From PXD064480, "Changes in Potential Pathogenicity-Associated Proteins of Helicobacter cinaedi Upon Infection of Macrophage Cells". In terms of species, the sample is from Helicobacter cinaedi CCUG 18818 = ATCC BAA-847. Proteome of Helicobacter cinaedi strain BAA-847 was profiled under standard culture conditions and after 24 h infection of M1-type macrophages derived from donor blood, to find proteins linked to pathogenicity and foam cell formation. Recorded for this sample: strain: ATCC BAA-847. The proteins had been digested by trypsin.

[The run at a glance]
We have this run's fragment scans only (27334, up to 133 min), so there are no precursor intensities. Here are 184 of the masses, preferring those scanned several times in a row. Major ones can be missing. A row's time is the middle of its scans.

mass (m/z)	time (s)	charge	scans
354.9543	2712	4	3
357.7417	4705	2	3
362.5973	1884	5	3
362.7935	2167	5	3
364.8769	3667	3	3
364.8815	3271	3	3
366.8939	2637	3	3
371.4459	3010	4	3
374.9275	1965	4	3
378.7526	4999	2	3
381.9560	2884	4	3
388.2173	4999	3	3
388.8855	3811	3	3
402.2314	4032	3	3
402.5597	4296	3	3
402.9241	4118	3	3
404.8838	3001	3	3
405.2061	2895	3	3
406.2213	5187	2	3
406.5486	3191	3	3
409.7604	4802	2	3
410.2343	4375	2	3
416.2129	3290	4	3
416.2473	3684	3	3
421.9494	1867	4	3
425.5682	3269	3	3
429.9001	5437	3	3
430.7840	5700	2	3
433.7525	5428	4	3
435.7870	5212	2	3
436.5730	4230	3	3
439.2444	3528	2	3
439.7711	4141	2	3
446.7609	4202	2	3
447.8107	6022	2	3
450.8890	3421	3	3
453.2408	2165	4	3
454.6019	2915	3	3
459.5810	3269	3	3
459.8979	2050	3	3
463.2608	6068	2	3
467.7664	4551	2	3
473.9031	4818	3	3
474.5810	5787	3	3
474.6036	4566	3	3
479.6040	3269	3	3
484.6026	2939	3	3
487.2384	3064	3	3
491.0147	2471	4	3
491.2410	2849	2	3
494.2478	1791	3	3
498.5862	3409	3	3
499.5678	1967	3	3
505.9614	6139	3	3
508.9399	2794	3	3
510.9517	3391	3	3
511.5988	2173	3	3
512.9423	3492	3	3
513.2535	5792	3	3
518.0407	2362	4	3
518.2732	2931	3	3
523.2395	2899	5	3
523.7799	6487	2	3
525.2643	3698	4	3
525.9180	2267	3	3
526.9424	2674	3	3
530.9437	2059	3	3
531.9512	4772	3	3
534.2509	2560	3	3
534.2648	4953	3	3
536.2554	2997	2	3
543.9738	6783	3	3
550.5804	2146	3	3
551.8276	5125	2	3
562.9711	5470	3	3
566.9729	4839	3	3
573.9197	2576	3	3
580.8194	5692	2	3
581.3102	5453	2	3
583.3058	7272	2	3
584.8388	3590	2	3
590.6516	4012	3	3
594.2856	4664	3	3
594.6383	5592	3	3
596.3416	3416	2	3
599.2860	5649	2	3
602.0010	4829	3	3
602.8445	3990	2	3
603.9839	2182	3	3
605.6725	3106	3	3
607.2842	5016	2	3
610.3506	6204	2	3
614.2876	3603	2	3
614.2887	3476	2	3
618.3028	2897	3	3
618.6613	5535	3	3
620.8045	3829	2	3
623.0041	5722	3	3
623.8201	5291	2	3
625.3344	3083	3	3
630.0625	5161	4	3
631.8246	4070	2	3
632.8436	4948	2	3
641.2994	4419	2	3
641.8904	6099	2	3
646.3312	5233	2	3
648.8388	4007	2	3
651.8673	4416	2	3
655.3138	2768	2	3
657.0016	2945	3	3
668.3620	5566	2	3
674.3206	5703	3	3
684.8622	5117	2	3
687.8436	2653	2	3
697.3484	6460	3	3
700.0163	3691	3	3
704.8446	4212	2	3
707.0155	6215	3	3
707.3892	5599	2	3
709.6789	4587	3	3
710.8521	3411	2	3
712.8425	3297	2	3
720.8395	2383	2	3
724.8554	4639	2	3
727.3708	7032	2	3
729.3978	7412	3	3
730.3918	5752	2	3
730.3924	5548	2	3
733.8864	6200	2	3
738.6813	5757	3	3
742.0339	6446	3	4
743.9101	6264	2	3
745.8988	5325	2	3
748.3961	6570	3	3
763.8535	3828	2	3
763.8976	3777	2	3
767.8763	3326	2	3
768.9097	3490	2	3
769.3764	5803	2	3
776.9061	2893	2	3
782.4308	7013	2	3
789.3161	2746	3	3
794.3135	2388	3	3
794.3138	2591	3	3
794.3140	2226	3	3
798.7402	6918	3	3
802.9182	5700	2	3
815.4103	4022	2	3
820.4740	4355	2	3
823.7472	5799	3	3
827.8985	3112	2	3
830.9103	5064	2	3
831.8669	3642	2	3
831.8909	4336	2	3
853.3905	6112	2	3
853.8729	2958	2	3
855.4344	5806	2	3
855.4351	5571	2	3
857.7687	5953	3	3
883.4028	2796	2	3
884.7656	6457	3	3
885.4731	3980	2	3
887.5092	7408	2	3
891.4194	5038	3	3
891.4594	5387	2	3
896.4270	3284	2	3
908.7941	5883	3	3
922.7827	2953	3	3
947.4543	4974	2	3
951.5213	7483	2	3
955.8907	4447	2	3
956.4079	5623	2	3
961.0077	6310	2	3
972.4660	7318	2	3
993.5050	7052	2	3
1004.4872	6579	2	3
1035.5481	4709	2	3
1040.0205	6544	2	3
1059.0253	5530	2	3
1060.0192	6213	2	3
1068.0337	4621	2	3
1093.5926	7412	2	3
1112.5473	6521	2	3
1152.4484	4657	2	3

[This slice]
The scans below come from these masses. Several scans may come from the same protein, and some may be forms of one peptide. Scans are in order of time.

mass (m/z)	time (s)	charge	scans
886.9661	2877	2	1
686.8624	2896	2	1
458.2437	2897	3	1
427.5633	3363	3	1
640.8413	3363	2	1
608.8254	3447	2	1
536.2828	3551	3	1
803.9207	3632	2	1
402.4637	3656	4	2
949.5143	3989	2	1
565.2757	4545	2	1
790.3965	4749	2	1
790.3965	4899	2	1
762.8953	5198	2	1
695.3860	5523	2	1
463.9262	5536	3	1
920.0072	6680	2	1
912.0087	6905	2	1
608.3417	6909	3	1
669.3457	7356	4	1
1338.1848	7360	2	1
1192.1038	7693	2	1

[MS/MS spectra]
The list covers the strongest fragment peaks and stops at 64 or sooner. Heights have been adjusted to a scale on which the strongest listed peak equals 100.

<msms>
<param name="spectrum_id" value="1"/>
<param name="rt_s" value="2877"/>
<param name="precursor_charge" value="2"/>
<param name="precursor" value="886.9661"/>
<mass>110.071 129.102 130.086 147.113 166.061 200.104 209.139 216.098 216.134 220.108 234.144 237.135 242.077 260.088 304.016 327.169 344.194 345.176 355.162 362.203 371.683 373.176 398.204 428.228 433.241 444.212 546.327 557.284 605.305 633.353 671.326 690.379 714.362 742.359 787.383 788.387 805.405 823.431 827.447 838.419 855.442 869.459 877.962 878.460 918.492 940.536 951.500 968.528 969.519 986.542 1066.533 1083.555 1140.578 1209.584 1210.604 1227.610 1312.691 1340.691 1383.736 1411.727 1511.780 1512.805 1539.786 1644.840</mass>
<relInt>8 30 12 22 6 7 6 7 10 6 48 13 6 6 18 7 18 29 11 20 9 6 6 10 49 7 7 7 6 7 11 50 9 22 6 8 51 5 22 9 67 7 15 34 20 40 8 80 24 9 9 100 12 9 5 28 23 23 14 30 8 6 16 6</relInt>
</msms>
Proposed peptide: RTNNANAIIN(+0.98)GSIAQSK
Posterior probability: 0.99
Fragment assignments:
y1 147.113
y2 234.144
y3 362.203
y4 433.241
y5 546.327
y6 633.353
y7 690.379
y8 805.405
y9 918.492
b5 557.284
b6 671.326
b7 742.359
b8 855.442
b8²⁺ 428.228
b9 968.528
b10 1083.555
b11 1140.578
b12 1227.610
b13 1340.691
b14 1411.727
b15 1539.786
y1-H2O 129.102
y1-NH3 130.086
y2-H2O 216.134
y3-H2O 344.194
y3-NH3 345.176
y8-NH3 788.387
y14-H2O 1383.736
b8-NH3 838.419
b9-NH3 951.500
b10-NH3 1066.533
b12-H2O²⁺ 605.305
a7 714.362
a8 827.447
a9 940.536
a13 1312.691
precursor-H2O²⁺ 877.962
precursor-NH3²⁺ 878.460
int(AQ) 200.104
int(TN) 216.098
int(N(+0.98)GS-H2O) 242.077
int(N(+0.98)GS) 260.088

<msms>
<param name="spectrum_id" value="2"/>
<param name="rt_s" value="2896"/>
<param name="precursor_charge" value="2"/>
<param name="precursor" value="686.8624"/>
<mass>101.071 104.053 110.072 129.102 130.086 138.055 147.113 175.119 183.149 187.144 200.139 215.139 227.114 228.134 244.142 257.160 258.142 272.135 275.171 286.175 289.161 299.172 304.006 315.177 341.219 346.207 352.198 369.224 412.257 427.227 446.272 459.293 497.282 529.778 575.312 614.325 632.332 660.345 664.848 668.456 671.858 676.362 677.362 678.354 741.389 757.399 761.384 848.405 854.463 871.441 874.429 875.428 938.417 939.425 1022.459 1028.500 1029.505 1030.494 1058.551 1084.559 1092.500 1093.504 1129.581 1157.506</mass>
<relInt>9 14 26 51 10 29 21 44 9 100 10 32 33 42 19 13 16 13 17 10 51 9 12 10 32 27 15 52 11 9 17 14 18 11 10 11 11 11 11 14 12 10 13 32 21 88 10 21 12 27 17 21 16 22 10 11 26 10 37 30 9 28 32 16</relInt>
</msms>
Proposed peptide: SRAPLSEITENR
Posterior probability: 0.99
Fragment assignments:
y1 175.119
y2 289.161
y5 632.332
y6 761.384
y7 848.405
y9 1058.551
y9²⁺ 529.778
y10 1129.581
b2 244.142
b3 315.177
b7 741.389
b8 854.463
b10 1084.559
y2-NH3 272.135
y5-H2O 614.325
b2-NH3 227.114
precursor-NH3²⁺ 678.354
Probably mixed in: LGSNENPYGAPPR (2+, m/z 686.34): b3 258.142, y3 369.224, y5 497.282, y6 660.345, y7 757.399, y8 871.441

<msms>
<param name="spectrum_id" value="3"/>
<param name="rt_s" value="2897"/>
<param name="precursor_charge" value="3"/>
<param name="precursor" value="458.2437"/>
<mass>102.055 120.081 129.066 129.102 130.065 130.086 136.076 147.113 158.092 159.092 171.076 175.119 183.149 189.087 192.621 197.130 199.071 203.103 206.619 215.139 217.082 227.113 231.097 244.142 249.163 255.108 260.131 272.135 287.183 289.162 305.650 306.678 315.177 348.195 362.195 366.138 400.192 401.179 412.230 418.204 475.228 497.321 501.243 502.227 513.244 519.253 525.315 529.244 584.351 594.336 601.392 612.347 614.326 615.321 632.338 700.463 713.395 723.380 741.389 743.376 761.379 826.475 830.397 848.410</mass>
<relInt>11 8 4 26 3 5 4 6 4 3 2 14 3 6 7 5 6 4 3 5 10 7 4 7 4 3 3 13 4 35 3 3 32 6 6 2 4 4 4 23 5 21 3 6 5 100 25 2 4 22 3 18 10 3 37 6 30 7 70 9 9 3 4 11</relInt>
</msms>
The same neutral mass as scan 2, at another charge and at about the same time. Recurring here: scan 2's b2, b3, b7, y1, y2, y5, y6 and y7.
Proposed peptide: SRAPLSEITENR
Posterior probability: 0.99
Fragment assignments:
y1 175.119
y2 289.162
y3 418.204
y4 519.253
y4²⁺ 260.131
y5 632.338
y6 761.379
y7 848.410
b2 244.142
b3 315.177
b3²⁺ 158.092
b4 412.230
b4²⁺ 206.619
b5 525.315
b6 612.347
b6²⁺ 306.678
b7 741.389
y2-NH3 272.135
y3-H2O 400.192
y3-NH3 401.179
y4-H2O 501.243
y4-NH3 502.227
y5-H2O 614.326
y6-H2O 743.376
y7-H2O 830.397
b2-NH3 227.113
b6-H2O 594.336
b7-H2O 723.380
b7-H2O²⁺ 362.195
a3 287.183
a5 497.321
a6 584.351
a7 713.395
int(SE-CO) 189.087
int(IT-H2O) 197.130
int(SE-H2O) 199.071
int(TE-CO) 203.103
int(IT) 215.139
int(SE) 217.082
int(TE) 231.097
immonium E 102.055

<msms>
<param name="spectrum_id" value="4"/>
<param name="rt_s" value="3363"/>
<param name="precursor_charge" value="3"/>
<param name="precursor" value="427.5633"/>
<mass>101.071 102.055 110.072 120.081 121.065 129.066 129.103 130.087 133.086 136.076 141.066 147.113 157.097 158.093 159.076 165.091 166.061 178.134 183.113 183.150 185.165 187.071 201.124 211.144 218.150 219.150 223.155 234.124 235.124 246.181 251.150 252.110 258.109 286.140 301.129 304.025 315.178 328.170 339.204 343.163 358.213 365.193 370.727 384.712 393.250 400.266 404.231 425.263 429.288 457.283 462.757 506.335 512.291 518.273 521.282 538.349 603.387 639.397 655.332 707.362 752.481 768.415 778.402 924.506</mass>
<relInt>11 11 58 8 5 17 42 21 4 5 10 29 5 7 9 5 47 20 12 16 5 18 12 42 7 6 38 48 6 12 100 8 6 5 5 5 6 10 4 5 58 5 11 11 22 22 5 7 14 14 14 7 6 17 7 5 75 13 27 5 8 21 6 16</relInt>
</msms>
Proposed peptide: AGEVGVIHNWAK
Posterior probability: 0.99
Fragment assignments:
y1 147.113
y2 218.150
y3 404.231
y4 518.273
y5 655.332
y5²⁺ 328.170
y6 768.415
y6²⁺ 384.712
y8 924.506
y8²⁺ 462.757
y9²⁺ 512.291
b2 129.066
b3 258.109
y1-H2O 129.103
y1-NH3 130.087
y2-NH3 201.124
a2 101.071
int(GEV) 286.140
int(GEVG) 343.163
int(IHN) 365.193
immonium E 102.055
immonium H 110.072
Probably mixed in: NAGASQITLHLR (3+, m/z 427.57): y3 425.263, y4 538.349, y5 639.397, y6 752.481

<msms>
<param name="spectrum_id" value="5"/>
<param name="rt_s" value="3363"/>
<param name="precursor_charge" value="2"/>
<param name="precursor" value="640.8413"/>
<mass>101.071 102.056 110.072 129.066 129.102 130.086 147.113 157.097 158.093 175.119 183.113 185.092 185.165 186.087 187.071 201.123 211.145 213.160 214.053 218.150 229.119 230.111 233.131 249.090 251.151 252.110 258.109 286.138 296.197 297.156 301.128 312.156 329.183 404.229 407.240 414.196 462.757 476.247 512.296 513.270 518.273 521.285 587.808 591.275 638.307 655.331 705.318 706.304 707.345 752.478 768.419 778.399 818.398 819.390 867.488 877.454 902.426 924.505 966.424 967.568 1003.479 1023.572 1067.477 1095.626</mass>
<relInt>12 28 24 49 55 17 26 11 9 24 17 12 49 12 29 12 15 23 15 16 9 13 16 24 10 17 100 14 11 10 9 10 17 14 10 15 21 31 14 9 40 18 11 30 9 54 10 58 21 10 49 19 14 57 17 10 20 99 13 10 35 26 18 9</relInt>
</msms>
Same neutral mass as scan 4, at another charge and at about the same time. Recurring here: that scan's y2, y3, y4, y5, y6, y8, y8²⁺ and y9²⁺.
Proposed peptide: AGEVGVIHNWAK
Posterior probability: 0.99
Fragment assignments:
y1 147.113
y2 218.150
y3 404.229
y4 518.273
y5 655.331
y6 768.419
y7 867.488
y8 924.505
y8²⁺ 462.757
y9 1023.572
y9²⁺ 512.296
b2 129.066
b3 258.109
b5 414.196
b6 513.270
b9 877.454
y1-H2O 129.102
y1-NH3 130.086
y2-NH3 201.123
y5-NH3 638.307
a2 101.071
a3 230.111
int(VG) 157.097
int(VI-CO) 185.165
int(GE) 187.071
int(VI) 213.160
int(EV) 229.119
int(IH) 251.151
int(HN) 252.110
int(GEV) 286.138
int(NW) 301.128
int(GVIH) 407.240
immonium E 102.056
immonium H 110.072

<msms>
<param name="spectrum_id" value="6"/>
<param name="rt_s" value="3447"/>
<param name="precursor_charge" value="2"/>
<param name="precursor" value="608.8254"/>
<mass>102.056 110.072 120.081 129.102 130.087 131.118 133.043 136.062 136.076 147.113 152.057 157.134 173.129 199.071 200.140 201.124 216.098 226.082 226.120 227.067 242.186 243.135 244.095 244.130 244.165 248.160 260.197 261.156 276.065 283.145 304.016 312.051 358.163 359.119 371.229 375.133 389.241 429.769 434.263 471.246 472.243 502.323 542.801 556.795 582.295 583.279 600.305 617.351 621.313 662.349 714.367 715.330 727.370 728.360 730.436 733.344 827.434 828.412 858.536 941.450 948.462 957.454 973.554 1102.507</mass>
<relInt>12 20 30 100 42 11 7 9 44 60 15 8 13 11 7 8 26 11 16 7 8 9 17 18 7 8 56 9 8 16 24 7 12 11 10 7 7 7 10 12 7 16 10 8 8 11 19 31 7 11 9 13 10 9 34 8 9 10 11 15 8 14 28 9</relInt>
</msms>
Proposed peptide: NEDKIDLEIK
Posterior probability: 0.99
Fragment assignments:
y1 147.113
y2 260.197
y3 389.241
y4 502.323
y5 617.351
y6 730.436
y7 858.536
y7²⁺ 429.769
y8 973.554
b2 244.095
b3 359.119
b5 600.305
b6 715.330
b6²⁺ 358.163
b7 828.412
b8 957.454
y1-H2O 129.102
y1-NH3 130.087
y2-H2O 242.186
y3-H2O 371.229
y9-H2O²⁺ 542.801
b2-H2O 226.082
b2-NH3 227.067
b5-H2O 582.295
b5-NH3 583.279
a2 216.098
int(LE) 243.135
int(DK) 244.130
int(IDLE) 471.246
int(DKID) 472.243
immonium E 102.056

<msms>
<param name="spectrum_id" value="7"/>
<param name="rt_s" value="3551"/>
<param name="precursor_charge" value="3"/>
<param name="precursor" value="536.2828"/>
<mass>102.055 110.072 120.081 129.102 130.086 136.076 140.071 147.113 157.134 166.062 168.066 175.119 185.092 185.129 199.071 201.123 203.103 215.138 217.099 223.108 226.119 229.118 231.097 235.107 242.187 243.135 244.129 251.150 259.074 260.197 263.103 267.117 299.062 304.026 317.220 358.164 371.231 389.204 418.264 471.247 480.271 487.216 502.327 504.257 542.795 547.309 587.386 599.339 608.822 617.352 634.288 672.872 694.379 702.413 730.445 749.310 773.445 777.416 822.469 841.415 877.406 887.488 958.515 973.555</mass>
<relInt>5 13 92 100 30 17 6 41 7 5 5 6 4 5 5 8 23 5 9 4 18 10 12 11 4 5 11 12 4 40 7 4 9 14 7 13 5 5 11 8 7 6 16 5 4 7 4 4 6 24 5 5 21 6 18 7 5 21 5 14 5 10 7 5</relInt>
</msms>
Against scan 6, this peptide measures about 390.19 Da heavier. Shared peaks include scan 6's y1, y2, y4, y5 and y8. Shifted by that mass: that scan's b2 to 634.288 (b5 here), b3 to 749.310 (b6 here).
Proposed peptide: FDKNEDKIDLEIK
Posterior probability: 0.99
Fragment assignments:
y1 147.113
y2 260.197
y4 502.327
y5 617.352
y8 973.555
y10²⁺ 608.822
y11²⁺ 672.872
b2 263.103
b5 634.288
b6 749.310
b7 877.406
y1-H2O 129.102
y1-NH3 130.086
y2-H2O 242.187
y3-H2O 371.231
y5-H2O 599.339
y9-H2O²⁺ 542.795
a2 235.107
int(DLE) 358.164
int(IDLE) 471.247
int(DKNE) 487.216
immonium E 102.055
immonium F 120.081
Probably mixed in: TEM(+15.99)FETGIK (2+, m/z 536.26): b2 231.097, y3 317.220, y4 418.264, y5 547.309, y6 694.379, y7 841.415

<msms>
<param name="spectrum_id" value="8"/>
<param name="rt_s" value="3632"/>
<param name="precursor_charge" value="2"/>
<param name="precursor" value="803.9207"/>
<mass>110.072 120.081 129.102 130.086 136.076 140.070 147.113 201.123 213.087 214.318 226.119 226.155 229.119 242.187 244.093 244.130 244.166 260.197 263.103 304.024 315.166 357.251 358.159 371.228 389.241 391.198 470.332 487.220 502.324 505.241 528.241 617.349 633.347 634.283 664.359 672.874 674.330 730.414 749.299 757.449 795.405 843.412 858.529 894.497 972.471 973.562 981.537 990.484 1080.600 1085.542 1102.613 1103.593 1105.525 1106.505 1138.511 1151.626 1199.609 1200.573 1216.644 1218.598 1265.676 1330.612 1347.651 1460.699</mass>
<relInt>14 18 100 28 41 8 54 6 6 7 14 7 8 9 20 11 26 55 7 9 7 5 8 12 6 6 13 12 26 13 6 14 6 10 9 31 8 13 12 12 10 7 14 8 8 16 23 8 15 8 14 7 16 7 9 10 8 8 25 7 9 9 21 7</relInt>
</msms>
Same neutral mass as scan 7, at another charge. Shared peaks include scan 7's b5, b6, y1, y2, y4, y5, y8 and y11²⁺.
Proposed peptide: FDKNEDKIDLEIK
Posterior probability: 0.99
Fragment assignments:
y1 147.113
y2 260.197
y3 389.241
y4 502.324
y5 617.349
y7 858.529
y8 973.562
y9 1102.613
y10 1216.644
y11²⁺ 672.874
b2 263.103
b3 391.198
b4 505.241
b5 634.283
b6 749.299
b8 990.484
b9 1105.525
b10 1218.598
b11 1347.651
b11²⁺ 674.330
y1-H2O 129.102
y1-NH3 130.086
y2-H2O 242.187
y3-H2O 371.228
y10-NH3 1199.609
y11-NH3²⁺ 664.359
b8-H2O 972.471
b10-H2O 1200.573
b11-NH3 1330.612
precursor-NH3²⁺ 795.405
int(ID-CO) 201.123
int(ID) 229.119
int(NE) 244.093
int(DK) 244.130
int(DLE) 358.159
immonium F 120.081

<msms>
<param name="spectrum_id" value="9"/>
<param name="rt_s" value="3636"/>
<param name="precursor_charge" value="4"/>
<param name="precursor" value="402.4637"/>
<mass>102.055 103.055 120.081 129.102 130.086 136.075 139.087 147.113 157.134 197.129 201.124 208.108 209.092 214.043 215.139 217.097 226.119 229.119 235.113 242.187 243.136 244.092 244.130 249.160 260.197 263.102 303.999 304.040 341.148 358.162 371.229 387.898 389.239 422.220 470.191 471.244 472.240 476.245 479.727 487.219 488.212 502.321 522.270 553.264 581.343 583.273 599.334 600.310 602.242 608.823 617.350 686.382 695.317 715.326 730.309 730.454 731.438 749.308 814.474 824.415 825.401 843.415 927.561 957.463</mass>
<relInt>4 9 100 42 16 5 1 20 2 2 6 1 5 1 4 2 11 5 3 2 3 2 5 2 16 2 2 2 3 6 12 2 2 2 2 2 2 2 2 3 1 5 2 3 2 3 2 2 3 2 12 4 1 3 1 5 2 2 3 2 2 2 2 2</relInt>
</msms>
Same neutral mass as scan 7, at another charge. Shared peaks include that scan's b2, b6, y1, y2, y4, y5 and y10²⁺.
Proposed peptide: FDKNEDKIDLEIK
Posterior probability: 0.99
Fragment assignments:
y1 147.113
y2 260.197
y3 389.239
y4 502.321
y5 617.350
y10²⁺ 608.823
b2 263.102
b6 749.308
b9²⁺ 553.264
y1-H2O 129.102
y1-NH3 130.086
y2-H2O 242.187
y3-H2O 371.229
y5-H2O 599.334
y10-NH3²⁺ 600.310
b4-NH3 488.212
int(ID-CO) 201.124
int(LE-CO) 215.139
int(ID) 229.119
int(LE) 243.136
int(NE) 244.092
int(DK) 244.130
int(DLE) 358.162
int(IDLE) 471.244
int(DKID) 472.240
immonium E 102.055
immonium F 120.081

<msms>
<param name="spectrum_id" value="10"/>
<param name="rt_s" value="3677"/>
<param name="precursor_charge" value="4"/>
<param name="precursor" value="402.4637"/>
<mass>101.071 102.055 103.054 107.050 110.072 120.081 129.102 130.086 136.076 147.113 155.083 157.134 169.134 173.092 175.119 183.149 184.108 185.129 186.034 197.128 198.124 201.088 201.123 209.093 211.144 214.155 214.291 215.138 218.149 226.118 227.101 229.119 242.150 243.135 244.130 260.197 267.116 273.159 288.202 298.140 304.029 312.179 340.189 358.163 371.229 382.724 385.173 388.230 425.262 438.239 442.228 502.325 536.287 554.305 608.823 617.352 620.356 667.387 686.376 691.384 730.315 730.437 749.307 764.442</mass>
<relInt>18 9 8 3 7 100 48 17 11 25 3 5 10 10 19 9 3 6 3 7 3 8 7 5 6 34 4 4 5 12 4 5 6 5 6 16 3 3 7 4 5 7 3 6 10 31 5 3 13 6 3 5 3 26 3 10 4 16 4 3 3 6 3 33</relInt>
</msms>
The same precursor as scan 9. The peaks in common include that scan's b6, y1, y2, y4, y5 and y10²⁺.
Proposed peptide: FDKNEDKIDLEIK
Posterior probability: 0.99
Fragment assignments:
y1 147.113
y2 260.197
y4 502.325
y5 617.352
y6 730.437
y10²⁺ 608.823
b6 749.307
y1-H2O 129.102
y1-NH3 130.086
y3-H2O 371.229
precursor³⁺ 536.287
int(DLE) 358.163
immonium E 102.055
immonium F 120.081

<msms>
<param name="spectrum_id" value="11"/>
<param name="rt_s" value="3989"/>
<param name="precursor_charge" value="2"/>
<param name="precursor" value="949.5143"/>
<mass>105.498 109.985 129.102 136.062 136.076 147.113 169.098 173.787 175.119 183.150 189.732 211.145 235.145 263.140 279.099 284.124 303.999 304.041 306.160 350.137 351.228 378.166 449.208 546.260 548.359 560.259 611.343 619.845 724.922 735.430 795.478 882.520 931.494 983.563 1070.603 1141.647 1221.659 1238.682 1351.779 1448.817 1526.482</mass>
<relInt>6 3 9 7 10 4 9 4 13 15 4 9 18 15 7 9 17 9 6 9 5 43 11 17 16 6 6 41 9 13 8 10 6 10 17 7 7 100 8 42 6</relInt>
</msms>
Proposed peptide: VYDAPLPASTSPRPNLAK picked at isotope +1
Posterior probability: 0.99
Fragment assignments:
y1 147.113
y7 795.478
y8 882.520
y9 983.563
y10 1070.603
y11 1141.647
y12 1238.682
y12²⁺ 619.845
y13 1351.779
y14 1448.817
y14²⁺ 724.922
b2 263.140
b3 378.166
b4 449.208
b5 546.260
y1-H2O 129.102
y12-NH3 1221.659
y12-NH3²⁺ 611.343
a2 235.145
int(AP) 169.098
int(PL-CO) 183.150
int(PL) 211.145
int(YD) 279.099
int(DAP) 284.124
int(YDA) 350.137
immonium Y 136.076

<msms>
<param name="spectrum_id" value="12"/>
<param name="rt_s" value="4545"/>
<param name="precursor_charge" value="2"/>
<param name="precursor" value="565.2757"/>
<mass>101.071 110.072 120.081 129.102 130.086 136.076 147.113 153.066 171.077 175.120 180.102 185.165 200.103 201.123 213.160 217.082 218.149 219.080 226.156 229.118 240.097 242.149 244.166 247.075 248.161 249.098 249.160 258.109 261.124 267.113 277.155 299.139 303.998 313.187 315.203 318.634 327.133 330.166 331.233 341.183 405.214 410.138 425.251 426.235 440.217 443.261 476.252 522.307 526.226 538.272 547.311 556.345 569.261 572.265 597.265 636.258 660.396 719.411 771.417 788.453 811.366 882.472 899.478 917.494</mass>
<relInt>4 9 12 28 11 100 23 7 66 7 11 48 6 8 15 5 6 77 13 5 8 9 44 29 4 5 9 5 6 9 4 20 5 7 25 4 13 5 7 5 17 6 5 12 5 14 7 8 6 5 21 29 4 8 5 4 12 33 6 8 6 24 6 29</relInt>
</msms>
Proposed peptide: DMYYIQAPK picked at isotope +1
Posterior probability: 0.99
Fragment assignments:
y1 147.113
y2 244.166
y3 315.203
y4 443.261
y5 556.345
y6 719.411
y7 882.472
b2 247.075
b3 410.138
y1-H2O 129.102
y1-NH3 130.086
y2-H2O 226.156
y4-H2O 425.251
y4-NH3 426.235
a2 219.080
int(QA) 200.103
int(IQ) 242.149
int(YI-CO) 249.160
int(YI) 277.155
int(YY-CO) 299.139
int(IQA) 313.187
int(YY) 327.133
int(YIQ) 405.214
int(YYI) 440.217
int(YIQA) 476.252
immonium Q 101.071
immonium Y 136.076

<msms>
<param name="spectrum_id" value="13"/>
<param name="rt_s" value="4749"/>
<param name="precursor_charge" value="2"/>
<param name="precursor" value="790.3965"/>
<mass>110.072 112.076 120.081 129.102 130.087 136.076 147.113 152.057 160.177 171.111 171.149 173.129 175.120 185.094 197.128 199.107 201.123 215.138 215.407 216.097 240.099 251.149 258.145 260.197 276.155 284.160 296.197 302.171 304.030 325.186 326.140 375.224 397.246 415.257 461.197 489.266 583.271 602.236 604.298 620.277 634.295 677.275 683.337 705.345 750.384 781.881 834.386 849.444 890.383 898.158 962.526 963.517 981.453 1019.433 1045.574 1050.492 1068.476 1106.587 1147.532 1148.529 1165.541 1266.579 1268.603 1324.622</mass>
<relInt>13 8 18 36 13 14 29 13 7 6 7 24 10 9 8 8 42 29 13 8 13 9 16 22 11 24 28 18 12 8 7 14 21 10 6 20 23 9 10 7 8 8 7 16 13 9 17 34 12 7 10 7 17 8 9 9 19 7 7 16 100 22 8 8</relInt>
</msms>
Proposed peptide: ISITPSFETDNVEK
Posterior probability: 0.99
Fragment assignments:
y1 147.113
y2 276.155
y3 375.224
y4 489.266
y5 604.298
y6 705.345
y7 834.386
y8 981.453
y9 1068.476
y10 1165.541
y10²⁺ 583.271
y11 1266.579
b2 201.123
b4 415.257
y1-H2O 129.102
y1-NH3 130.087
y2-H2O 258.145
y10-H2O 1147.532
b3-H2O 296.197
b4-H2O 397.246
a2 173.129
precursor-NH3²⁺ 781.881
int(TP-CO) 171.111
int(PS) 185.094
int(IT-H2O) 197.128
int(TP) 199.107
int(IT) 215.138
int(SIT-H2O) 284.160
int(SIT) 302.171
int(PSFETD) 677.275
immonium F 120.081

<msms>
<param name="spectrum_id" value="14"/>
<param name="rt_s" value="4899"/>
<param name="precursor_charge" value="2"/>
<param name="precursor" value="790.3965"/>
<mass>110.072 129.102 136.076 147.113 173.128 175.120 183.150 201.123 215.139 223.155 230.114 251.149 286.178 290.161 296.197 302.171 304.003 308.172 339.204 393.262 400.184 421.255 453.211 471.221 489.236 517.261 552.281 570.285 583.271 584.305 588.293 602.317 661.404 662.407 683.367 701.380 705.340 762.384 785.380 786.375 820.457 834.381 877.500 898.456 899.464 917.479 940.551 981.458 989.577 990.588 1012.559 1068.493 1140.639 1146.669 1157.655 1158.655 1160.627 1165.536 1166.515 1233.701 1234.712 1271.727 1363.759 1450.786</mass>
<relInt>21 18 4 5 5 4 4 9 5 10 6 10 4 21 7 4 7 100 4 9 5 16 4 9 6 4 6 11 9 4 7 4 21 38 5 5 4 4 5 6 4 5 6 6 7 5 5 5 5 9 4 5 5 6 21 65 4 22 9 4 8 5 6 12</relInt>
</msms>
The same precursor as scan 13, but 3 min later. Shared peaks include that scan's b2, y1, y6, y7, y8, y9, y10 and y10²⁺.
Proposed peptide: ISITPSFETDNVEK
Posterior probability: 0.90
Fragment assignments:
y1 147.113
y6 705.340
y7 834.381
y8 981.458
y9 1068.493
y10 1165.536
y10²⁺ 583.271
b2 201.123
y1-H2O 129.102
b3-H2O 296.197
a2 173.128

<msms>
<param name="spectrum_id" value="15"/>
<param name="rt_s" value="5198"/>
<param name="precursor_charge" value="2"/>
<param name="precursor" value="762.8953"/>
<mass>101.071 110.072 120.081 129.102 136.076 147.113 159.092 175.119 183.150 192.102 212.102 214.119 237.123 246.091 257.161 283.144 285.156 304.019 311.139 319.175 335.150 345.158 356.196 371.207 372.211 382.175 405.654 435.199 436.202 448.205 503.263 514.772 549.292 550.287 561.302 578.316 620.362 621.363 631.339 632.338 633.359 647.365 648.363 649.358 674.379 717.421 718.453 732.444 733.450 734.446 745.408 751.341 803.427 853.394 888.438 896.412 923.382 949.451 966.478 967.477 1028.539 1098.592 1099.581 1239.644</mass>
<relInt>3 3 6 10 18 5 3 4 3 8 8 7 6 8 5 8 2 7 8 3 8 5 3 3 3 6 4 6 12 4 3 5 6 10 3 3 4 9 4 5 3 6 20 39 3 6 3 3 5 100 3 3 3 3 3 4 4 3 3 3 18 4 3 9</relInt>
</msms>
Proposed peptide: VGGAPNPQELLESGR picked at isotope +1
Posterior probability: 0.90
Fragment assignments:
y1 175.119
y3 319.175
y5 561.302
y6 674.379
y7 803.427
y9 1028.539
y9²⁺ 514.772
y11 1239.644
b3 214.119
b4 285.156
a2 129.102
a4 257.161
immonium Q 101.071

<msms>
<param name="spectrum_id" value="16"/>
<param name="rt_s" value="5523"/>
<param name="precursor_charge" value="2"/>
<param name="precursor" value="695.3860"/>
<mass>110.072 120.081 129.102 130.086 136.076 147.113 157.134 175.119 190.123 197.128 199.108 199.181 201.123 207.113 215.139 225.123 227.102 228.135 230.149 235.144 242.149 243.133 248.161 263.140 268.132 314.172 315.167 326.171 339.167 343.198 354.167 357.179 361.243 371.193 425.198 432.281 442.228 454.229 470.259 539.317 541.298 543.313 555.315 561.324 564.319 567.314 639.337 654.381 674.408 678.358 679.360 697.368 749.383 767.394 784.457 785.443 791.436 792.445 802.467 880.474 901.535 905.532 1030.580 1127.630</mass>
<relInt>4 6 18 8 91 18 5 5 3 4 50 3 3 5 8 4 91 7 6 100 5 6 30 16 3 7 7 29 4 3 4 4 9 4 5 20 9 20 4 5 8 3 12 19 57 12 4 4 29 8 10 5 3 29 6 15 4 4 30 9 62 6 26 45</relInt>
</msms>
Proposed peptide: YVPEVQLEAITK
Posterior probability: 0.99
Fragment assignments:
y1 147.113
y2 248.161
y3 361.243
y4 432.281
y5 561.324
y6 674.408
y7 802.467
y8 901.535
y9 1030.580
y10 1127.630
y10²⁺ 564.319
b2 263.140
y1-H2O 129.102
y1-NH3 130.086
y2-H2O 230.149
y5-H2O 543.313
y7-H2O 784.457
y7-NH3 785.443
y10-H2O²⁺ 555.315
a2 235.144
int(VP) 197.128
int(PE-CO) 199.108
int(IT) 215.139
int(LE-H2O) 225.123
int(PE) 227.102
int(VQ) 228.135
int(QL) 242.149
int(LE) 243.133
int(LEA) 314.172
int(VPE) 326.171
int(EVQ-H2O) 339.167
int(EVQ) 357.179
int(QLE) 371.193
int(QLEA) 442.228
int(PEVQ) 454.229
int(EVQL) 470.259
int(PEVQL) 567.314
immonium Y 136.076

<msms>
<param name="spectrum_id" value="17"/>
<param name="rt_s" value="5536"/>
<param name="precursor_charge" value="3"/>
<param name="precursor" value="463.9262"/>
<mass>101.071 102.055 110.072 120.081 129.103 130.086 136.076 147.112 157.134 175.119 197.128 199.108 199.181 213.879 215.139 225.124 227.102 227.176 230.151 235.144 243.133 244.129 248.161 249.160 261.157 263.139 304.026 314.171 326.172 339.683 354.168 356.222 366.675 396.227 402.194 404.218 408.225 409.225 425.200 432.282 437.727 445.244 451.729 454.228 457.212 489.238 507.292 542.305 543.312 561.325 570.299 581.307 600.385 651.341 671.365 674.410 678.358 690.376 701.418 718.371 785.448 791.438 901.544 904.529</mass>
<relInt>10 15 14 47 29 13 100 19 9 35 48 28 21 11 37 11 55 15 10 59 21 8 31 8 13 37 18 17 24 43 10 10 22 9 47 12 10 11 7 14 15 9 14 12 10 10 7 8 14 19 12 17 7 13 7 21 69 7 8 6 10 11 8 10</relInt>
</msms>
Same neutral mass as scan 16, in a different charge state and at about the same time. Recurring here: scan 16's b2, y1, y2, y4, y5, y6 and y8.
Proposed peptide: YVPEVQLEAITK
Posterior probability: 0.99
Fragment assignments:
y1 147.112
y2 248.161
y4 432.282
y5 561.325
y6 674.410
y8 901.544
b2 263.139
b4 489.238
y1-H2O 129.103
y1-NH3 130.086
y2-H2O 230.151
y5-H2O 543.312
y7-NH3 785.448
b5-H2O 570.299
a2 235.144
int(LEA) 314.171
int(VPE) 326.172
int(PEVQ) 454.228
immonium Q 101.071
immonium E 102.055
immonium Y 136.076

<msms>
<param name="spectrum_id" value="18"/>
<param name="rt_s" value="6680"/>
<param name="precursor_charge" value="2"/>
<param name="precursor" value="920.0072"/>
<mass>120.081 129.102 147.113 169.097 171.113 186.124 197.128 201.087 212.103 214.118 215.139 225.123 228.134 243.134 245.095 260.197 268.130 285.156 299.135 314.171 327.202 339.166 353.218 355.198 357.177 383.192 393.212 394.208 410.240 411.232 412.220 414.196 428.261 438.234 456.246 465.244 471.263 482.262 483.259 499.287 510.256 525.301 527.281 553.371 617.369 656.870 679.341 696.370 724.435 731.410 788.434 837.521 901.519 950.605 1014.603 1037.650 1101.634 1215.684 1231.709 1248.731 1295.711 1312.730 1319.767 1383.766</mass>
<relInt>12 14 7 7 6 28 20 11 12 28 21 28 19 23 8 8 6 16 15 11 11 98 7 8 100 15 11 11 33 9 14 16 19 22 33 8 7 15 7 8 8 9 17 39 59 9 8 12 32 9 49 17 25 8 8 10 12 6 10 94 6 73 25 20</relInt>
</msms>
Proposed peptide: ELNVAPNSLIGNPM(+15.99)ILK
Posterior probability: 0.99
Fragment assignments:
y1 147.113
y2 260.197
y5 617.369
y6 731.410
y7 788.434
y8 901.519
y9 1014.603
y10 1101.634
y11 1215.684
y12 1312.730
y12²⁺ 656.870
y13 1383.766
b2 243.134
b3 357.177
b4 456.246
b5 527.281
y1-H2O 129.102
y5-CH4SO 553.371
y7-CH4SO 724.435
y8-CH4SO 837.521
y9-CH4SO 950.605
y9-NH3²⁺ 499.287
y12-CH4SO 1248.731
y12-NH3 1295.711
y13-CH4SO 1319.767
b2-H2O 225.123
b3-H2O 339.166
b4-H2O 438.234
b5-NH3 510.256
a2 215.139
int(AP) 169.097
int(VA) 171.113
int(NV-CO) 186.124
int(PN) 212.103
int(NV) 214.118
int(LN) 228.134
int(PM(+15.99)) 245.095
int(NVA) 285.156
int(PNS) 299.135
int(LNV) 327.202
int(PNSL) 412.220
int(PM(+15.99)IL) 471.263
int(PNSLI) 525.301

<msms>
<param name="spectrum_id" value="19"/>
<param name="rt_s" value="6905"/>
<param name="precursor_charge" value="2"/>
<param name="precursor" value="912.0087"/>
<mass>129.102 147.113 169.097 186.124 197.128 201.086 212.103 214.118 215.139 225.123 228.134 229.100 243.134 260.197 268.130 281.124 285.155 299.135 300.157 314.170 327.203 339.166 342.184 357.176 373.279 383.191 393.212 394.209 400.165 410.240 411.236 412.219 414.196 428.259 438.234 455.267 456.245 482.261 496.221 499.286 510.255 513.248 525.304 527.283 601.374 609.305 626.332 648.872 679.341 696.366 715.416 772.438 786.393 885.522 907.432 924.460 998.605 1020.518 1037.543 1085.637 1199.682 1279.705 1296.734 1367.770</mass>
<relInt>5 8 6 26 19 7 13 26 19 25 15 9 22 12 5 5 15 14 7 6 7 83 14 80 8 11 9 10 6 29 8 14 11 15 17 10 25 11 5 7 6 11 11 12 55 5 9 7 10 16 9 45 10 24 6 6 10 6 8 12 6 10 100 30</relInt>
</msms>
Against scan 18, this peptide measures about 16.00 Da lighter. The peaks in common include that scan's b2, b3, b4, b5, y1 and y2. Shifted by that mass: scan 18's y5 to 601.374, y6 to 715.416, y7 to 772.438, y8 to 885.522, y9 to 998.605.
Proposed peptide: ELNVAPNSLIGNPMILK
Posterior probability: 0.99
Fragment assignments:
y1 147.113
y2 260.197
y3 373.279
y5 601.374
y6 715.416
y7 772.438
y8 885.522
y9 998.605
y10 1085.637
y11 1199.682
y12 1296.734
y12²⁺ 648.872
y13 1367.770
b2 243.134
b3 357.176
b4 456.245
b5 527.283
y1-H2O 129.102
y12-NH3 1279.705
b2-H2O 225.123
b3-H2O 339.166
b4-H2O 438.234
b5-NH3 510.255
a2 215.139
a5 499.286
int(AP) 169.097
int(NV-CO) 186.124
int(PN) 212.103
int(NV) 214.118
int(LN) 228.134
int(PM) 229.100
int(PNS-H2O) 281.124
int(NVA) 285.155
int(PNS) 299.135
int(LNV) 327.203
int(PMI) 342.184
int(GNPM) 400.165
int(PNSL) 412.219
int(PMIL) 455.267
int(PNSLI) 525.304

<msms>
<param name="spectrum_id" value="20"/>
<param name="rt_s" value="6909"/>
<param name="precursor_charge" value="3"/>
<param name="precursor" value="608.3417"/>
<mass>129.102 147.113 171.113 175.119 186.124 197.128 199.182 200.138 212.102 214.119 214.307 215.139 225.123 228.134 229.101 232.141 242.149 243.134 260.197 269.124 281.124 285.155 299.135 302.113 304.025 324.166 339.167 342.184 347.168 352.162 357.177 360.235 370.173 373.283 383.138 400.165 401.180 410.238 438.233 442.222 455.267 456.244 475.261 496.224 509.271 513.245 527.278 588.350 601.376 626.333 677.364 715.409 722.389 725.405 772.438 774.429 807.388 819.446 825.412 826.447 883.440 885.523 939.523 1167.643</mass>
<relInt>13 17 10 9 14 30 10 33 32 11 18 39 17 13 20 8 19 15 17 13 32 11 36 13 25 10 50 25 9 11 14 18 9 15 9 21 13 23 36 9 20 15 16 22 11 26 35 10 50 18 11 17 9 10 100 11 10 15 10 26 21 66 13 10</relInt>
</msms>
The same neutral mass as scan 19, at another charge and at about the same time. Shared peaks include that scan's b5, y1, y2, y3, y5, y6, y7 and y8.
Proposed peptide: ELNVAPNSLIGNPMILK
Posterior probability: 0.99
Fragment assignments:
y1 147.113
y2 260.197
y3 373.283
y5 601.376
y6 715.409
y7 772.438
y8 885.523
b2 243.134
b3 357.177
b4 456.244
b5 527.278
b8 825.412
y1-H2O 129.102
y14-NH3²⁺ 725.405
b2-H2O 225.123
b3-H2O 339.167
b4-H2O 438.233
b5-H2O 509.271
a2 215.139
int(VA) 171.113
int(NV-CO) 186.124
int(LN-CO) 200.138
int(PN) 212.102
int(NV) 214.119
int(LN) 228.134
int(PM) 229.101
int(GNP) 269.124
int(PNS-H2O) 281.124
int(NVA) 285.155
int(PNS) 299.135
int(PMI) 342.184
int(APNS) 370.173
int(GNPM) 400.165
int(PMIL) 455.267

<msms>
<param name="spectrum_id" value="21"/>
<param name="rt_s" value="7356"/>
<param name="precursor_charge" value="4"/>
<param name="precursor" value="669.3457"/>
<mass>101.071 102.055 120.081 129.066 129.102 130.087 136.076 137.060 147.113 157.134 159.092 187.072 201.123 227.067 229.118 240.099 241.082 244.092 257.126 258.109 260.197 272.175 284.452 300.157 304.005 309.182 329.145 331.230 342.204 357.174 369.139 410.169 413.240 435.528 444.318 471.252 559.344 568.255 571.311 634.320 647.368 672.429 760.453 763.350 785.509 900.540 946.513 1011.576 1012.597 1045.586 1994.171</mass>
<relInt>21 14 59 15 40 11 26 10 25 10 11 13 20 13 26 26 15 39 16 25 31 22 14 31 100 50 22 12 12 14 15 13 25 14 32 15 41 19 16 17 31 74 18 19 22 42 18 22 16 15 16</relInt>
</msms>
Proposed peptide: YKDQVEQDAQQEAIQDLLDLALK
Posterior probability: 0.90
Fragment assignments:
y1 147.113
y2 260.197
y3 331.230
y4 444.318
y5 559.344
y6 672.429
y7 785.509
y8 900.540
b5 634.320
y1-H2O 129.102
y1-NH3 130.087
y9-NH3 1011.576
int(DLA) 300.157
int(QEA) 329.145
int(DLL) 342.204
int(QVE) 357.174
int(LDLA) 413.240
immonium Q 101.071
immonium E 102.055
immonium Y 136.076

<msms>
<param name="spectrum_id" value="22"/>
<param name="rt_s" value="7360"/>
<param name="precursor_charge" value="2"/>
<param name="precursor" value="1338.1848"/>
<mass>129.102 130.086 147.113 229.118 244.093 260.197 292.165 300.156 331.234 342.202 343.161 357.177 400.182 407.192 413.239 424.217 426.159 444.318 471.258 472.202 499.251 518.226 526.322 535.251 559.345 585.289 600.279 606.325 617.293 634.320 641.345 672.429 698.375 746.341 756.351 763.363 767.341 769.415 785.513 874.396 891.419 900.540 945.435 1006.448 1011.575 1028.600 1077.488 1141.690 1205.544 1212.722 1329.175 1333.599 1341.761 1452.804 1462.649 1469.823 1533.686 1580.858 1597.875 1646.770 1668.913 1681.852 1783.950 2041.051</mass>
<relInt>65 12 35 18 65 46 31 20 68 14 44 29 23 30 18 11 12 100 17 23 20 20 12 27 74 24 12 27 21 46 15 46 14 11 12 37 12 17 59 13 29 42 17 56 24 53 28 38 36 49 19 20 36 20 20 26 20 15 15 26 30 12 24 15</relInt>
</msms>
Proposed peptide: YKDQVEQDAQQEAIQDLLDLALK picked at isotope +1
Posterior probability: 0.99
Fragment assignments:
y1 147.113
y2 260.197
y3 331.234
y4 444.318
y5 559.345
y6 672.429
y7 785.513
y8 900.540
y9 1028.600
y10 1141.690
y11 1212.722
y12 1341.761
y13 1469.823
y14 1597.875
y15 1668.913
y16 1783.950
y18 2041.051
b2 292.165
b3 407.192
b4 535.251
b5 634.320
b6 763.363
b7 891.419
b8 1006.448
b9 1077.488
b10 1205.544
b11 1333.599
b12 1462.649
b13 1533.686
b13²⁺ 767.341
b14 1646.770
b16²⁺ 945.435
y1-H2O 129.102
y1-NH3 130.086
y9-NH3 1011.575
y13-NH3 1452.804
y14-NH3 1580.858
b4-NH3 518.226
b5-NH3 617.293
b6-NH3 746.341
b7-NH3 874.396
a5 606.325
precursor-NH3²⁺ 1329.175
int(VE) 229.118
int(DQ) 244.093
int(DLA) 300.156
int(DLL) 342.202
int(DQV) 343.161
int(QVE) 357.177
int(LDLA) 413.239
int(KDQV) 471.258
int(DQVE) 472.202

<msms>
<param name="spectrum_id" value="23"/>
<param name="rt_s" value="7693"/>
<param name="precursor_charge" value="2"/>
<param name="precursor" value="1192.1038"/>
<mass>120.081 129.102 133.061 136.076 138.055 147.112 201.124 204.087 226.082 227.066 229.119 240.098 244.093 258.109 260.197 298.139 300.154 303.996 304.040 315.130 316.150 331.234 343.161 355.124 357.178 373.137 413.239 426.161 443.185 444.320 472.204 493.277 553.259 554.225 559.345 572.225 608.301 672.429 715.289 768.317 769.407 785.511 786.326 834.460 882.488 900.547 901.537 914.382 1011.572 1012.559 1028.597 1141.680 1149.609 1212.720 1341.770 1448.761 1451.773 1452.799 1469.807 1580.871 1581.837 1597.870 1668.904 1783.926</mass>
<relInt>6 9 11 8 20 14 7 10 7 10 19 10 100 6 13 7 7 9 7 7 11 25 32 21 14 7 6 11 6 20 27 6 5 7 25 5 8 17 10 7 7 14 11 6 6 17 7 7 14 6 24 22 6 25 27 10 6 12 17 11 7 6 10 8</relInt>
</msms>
Against scan 21, the neutral mass is about 291.16 Da lighter. Shared peaks include that scan's y1, y2, y3, y4, y5, y6, y7 and y8. Shifted by that mass: scan 21's b5 to 343.161 (b3 here).
Proposed peptide: DQVEQDAQQEAIQDLLDLALK
Posterior probability: 0.99
Fragment assignments:
y1 147.112
y2 260.197
y3 331.234
y4 444.320
y5 559.345
y6 672.429
y7 785.511
y8 900.547
y9 1028.597
y10 1141.680
y11 1212.720
y12 1341.770
y13 1469.807
y14 1597.870
y15 1668.904
b2 244.093
b3 343.161
b4 472.204
b6 715.289
b7 786.326
b8 914.382
y1-H2O 129.102
y9-NH3 1011.572
y13-NH3 1452.799
b2-H2O 226.082
b2-NH3 227.066
b7-H2O 768.317
int(VE-CO) 201.124
int(VE) 229.119
int(EQ-H2O) 240.098
int(EQ) 258.109
int(DLA) 300.154
int(QDA) 315.130
int(EQD-H2O) 355.124
int(QVE) 357.178
int(EQD) 373.137
int(LDLA) 413.239
int(QDAQ) 443.185

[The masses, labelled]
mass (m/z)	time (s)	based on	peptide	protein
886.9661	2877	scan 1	RTNNANAIIN(+0.98)GSIAQSK	tig
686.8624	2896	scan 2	SRAPLSEITENR	tig
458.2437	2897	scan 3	SRAPLSEITENR	tig
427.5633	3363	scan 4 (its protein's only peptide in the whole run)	AGEVGVIHNWAK	DUF8201 domain-containing protein (A0AAI8MPN5) (rests on one peptide)
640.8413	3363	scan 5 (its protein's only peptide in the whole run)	AGEVGVIHNWAK	DUF8201 domain-containing protein (A0AAI8MPN5) (rests on one peptide)
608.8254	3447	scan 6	NEDKIDLEIK	tig
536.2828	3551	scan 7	FDKNEDKIDLEIK	tig
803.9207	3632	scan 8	FDKNEDKIDLEIK	tig
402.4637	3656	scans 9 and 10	FDKNEDKIDLEIK	tig
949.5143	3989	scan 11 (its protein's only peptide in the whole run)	VYDAPLPASTSPRPNLAK picked at isotope +1	DUF8201 domain-containing protein (A0AAI8MPN5) (rests on one peptide)
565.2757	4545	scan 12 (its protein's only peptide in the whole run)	DMYYIQAPK picked at isotope +1	DUF8201 domain-containing protein (A0AAI8MPN5) (rests on one peptide)
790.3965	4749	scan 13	ISITPSFETDNVEK	tig
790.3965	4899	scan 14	ISITPSFETDNVEK	tig
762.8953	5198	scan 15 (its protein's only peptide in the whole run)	VGGAPNPQELLESGR picked at isotope +1	DUF8201 domain-containing protein (A0AAI8MPN5) (rests on one peptide)
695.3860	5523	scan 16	YVPEVQLEAITK	tig
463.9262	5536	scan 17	YVPEVQLEAITK	tig
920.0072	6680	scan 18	ELNVAPNSLIGNPM(+15.99)ILK	tig
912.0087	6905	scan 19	ELNVAPNSLIGNPMILK	tig
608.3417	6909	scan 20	ELNVAPNSLIGNPMILK	tig
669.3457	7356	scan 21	YKDQVEQDAQQEAIQDLLDLALK	tig
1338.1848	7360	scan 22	YKDQVEQDAQQEAIQDLLDLALK picked at isotope +1	tig
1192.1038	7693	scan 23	DQVEQDAQQEAIQDLLDLALK	tig

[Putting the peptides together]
- Scans 1, 2, 3, 6, 7, 8, 9, 10, 13, 14, 16, 17, 18, 19, 20, 21, 22 and 23: 9 peptides of Trigger factor (tig, A0AAI8ML35). These scans cover residues 7-23, 58-136 and 149-160 of its 460 residues.
- Scans 4, 5, 11, 12 and 15: 4 peptides of DUF8201 domain-containing protein (HCBAA847_1936, A0AAI8MPN5). These scans cover residues 372-398, 558-575 and 582-590 of its 607 residues.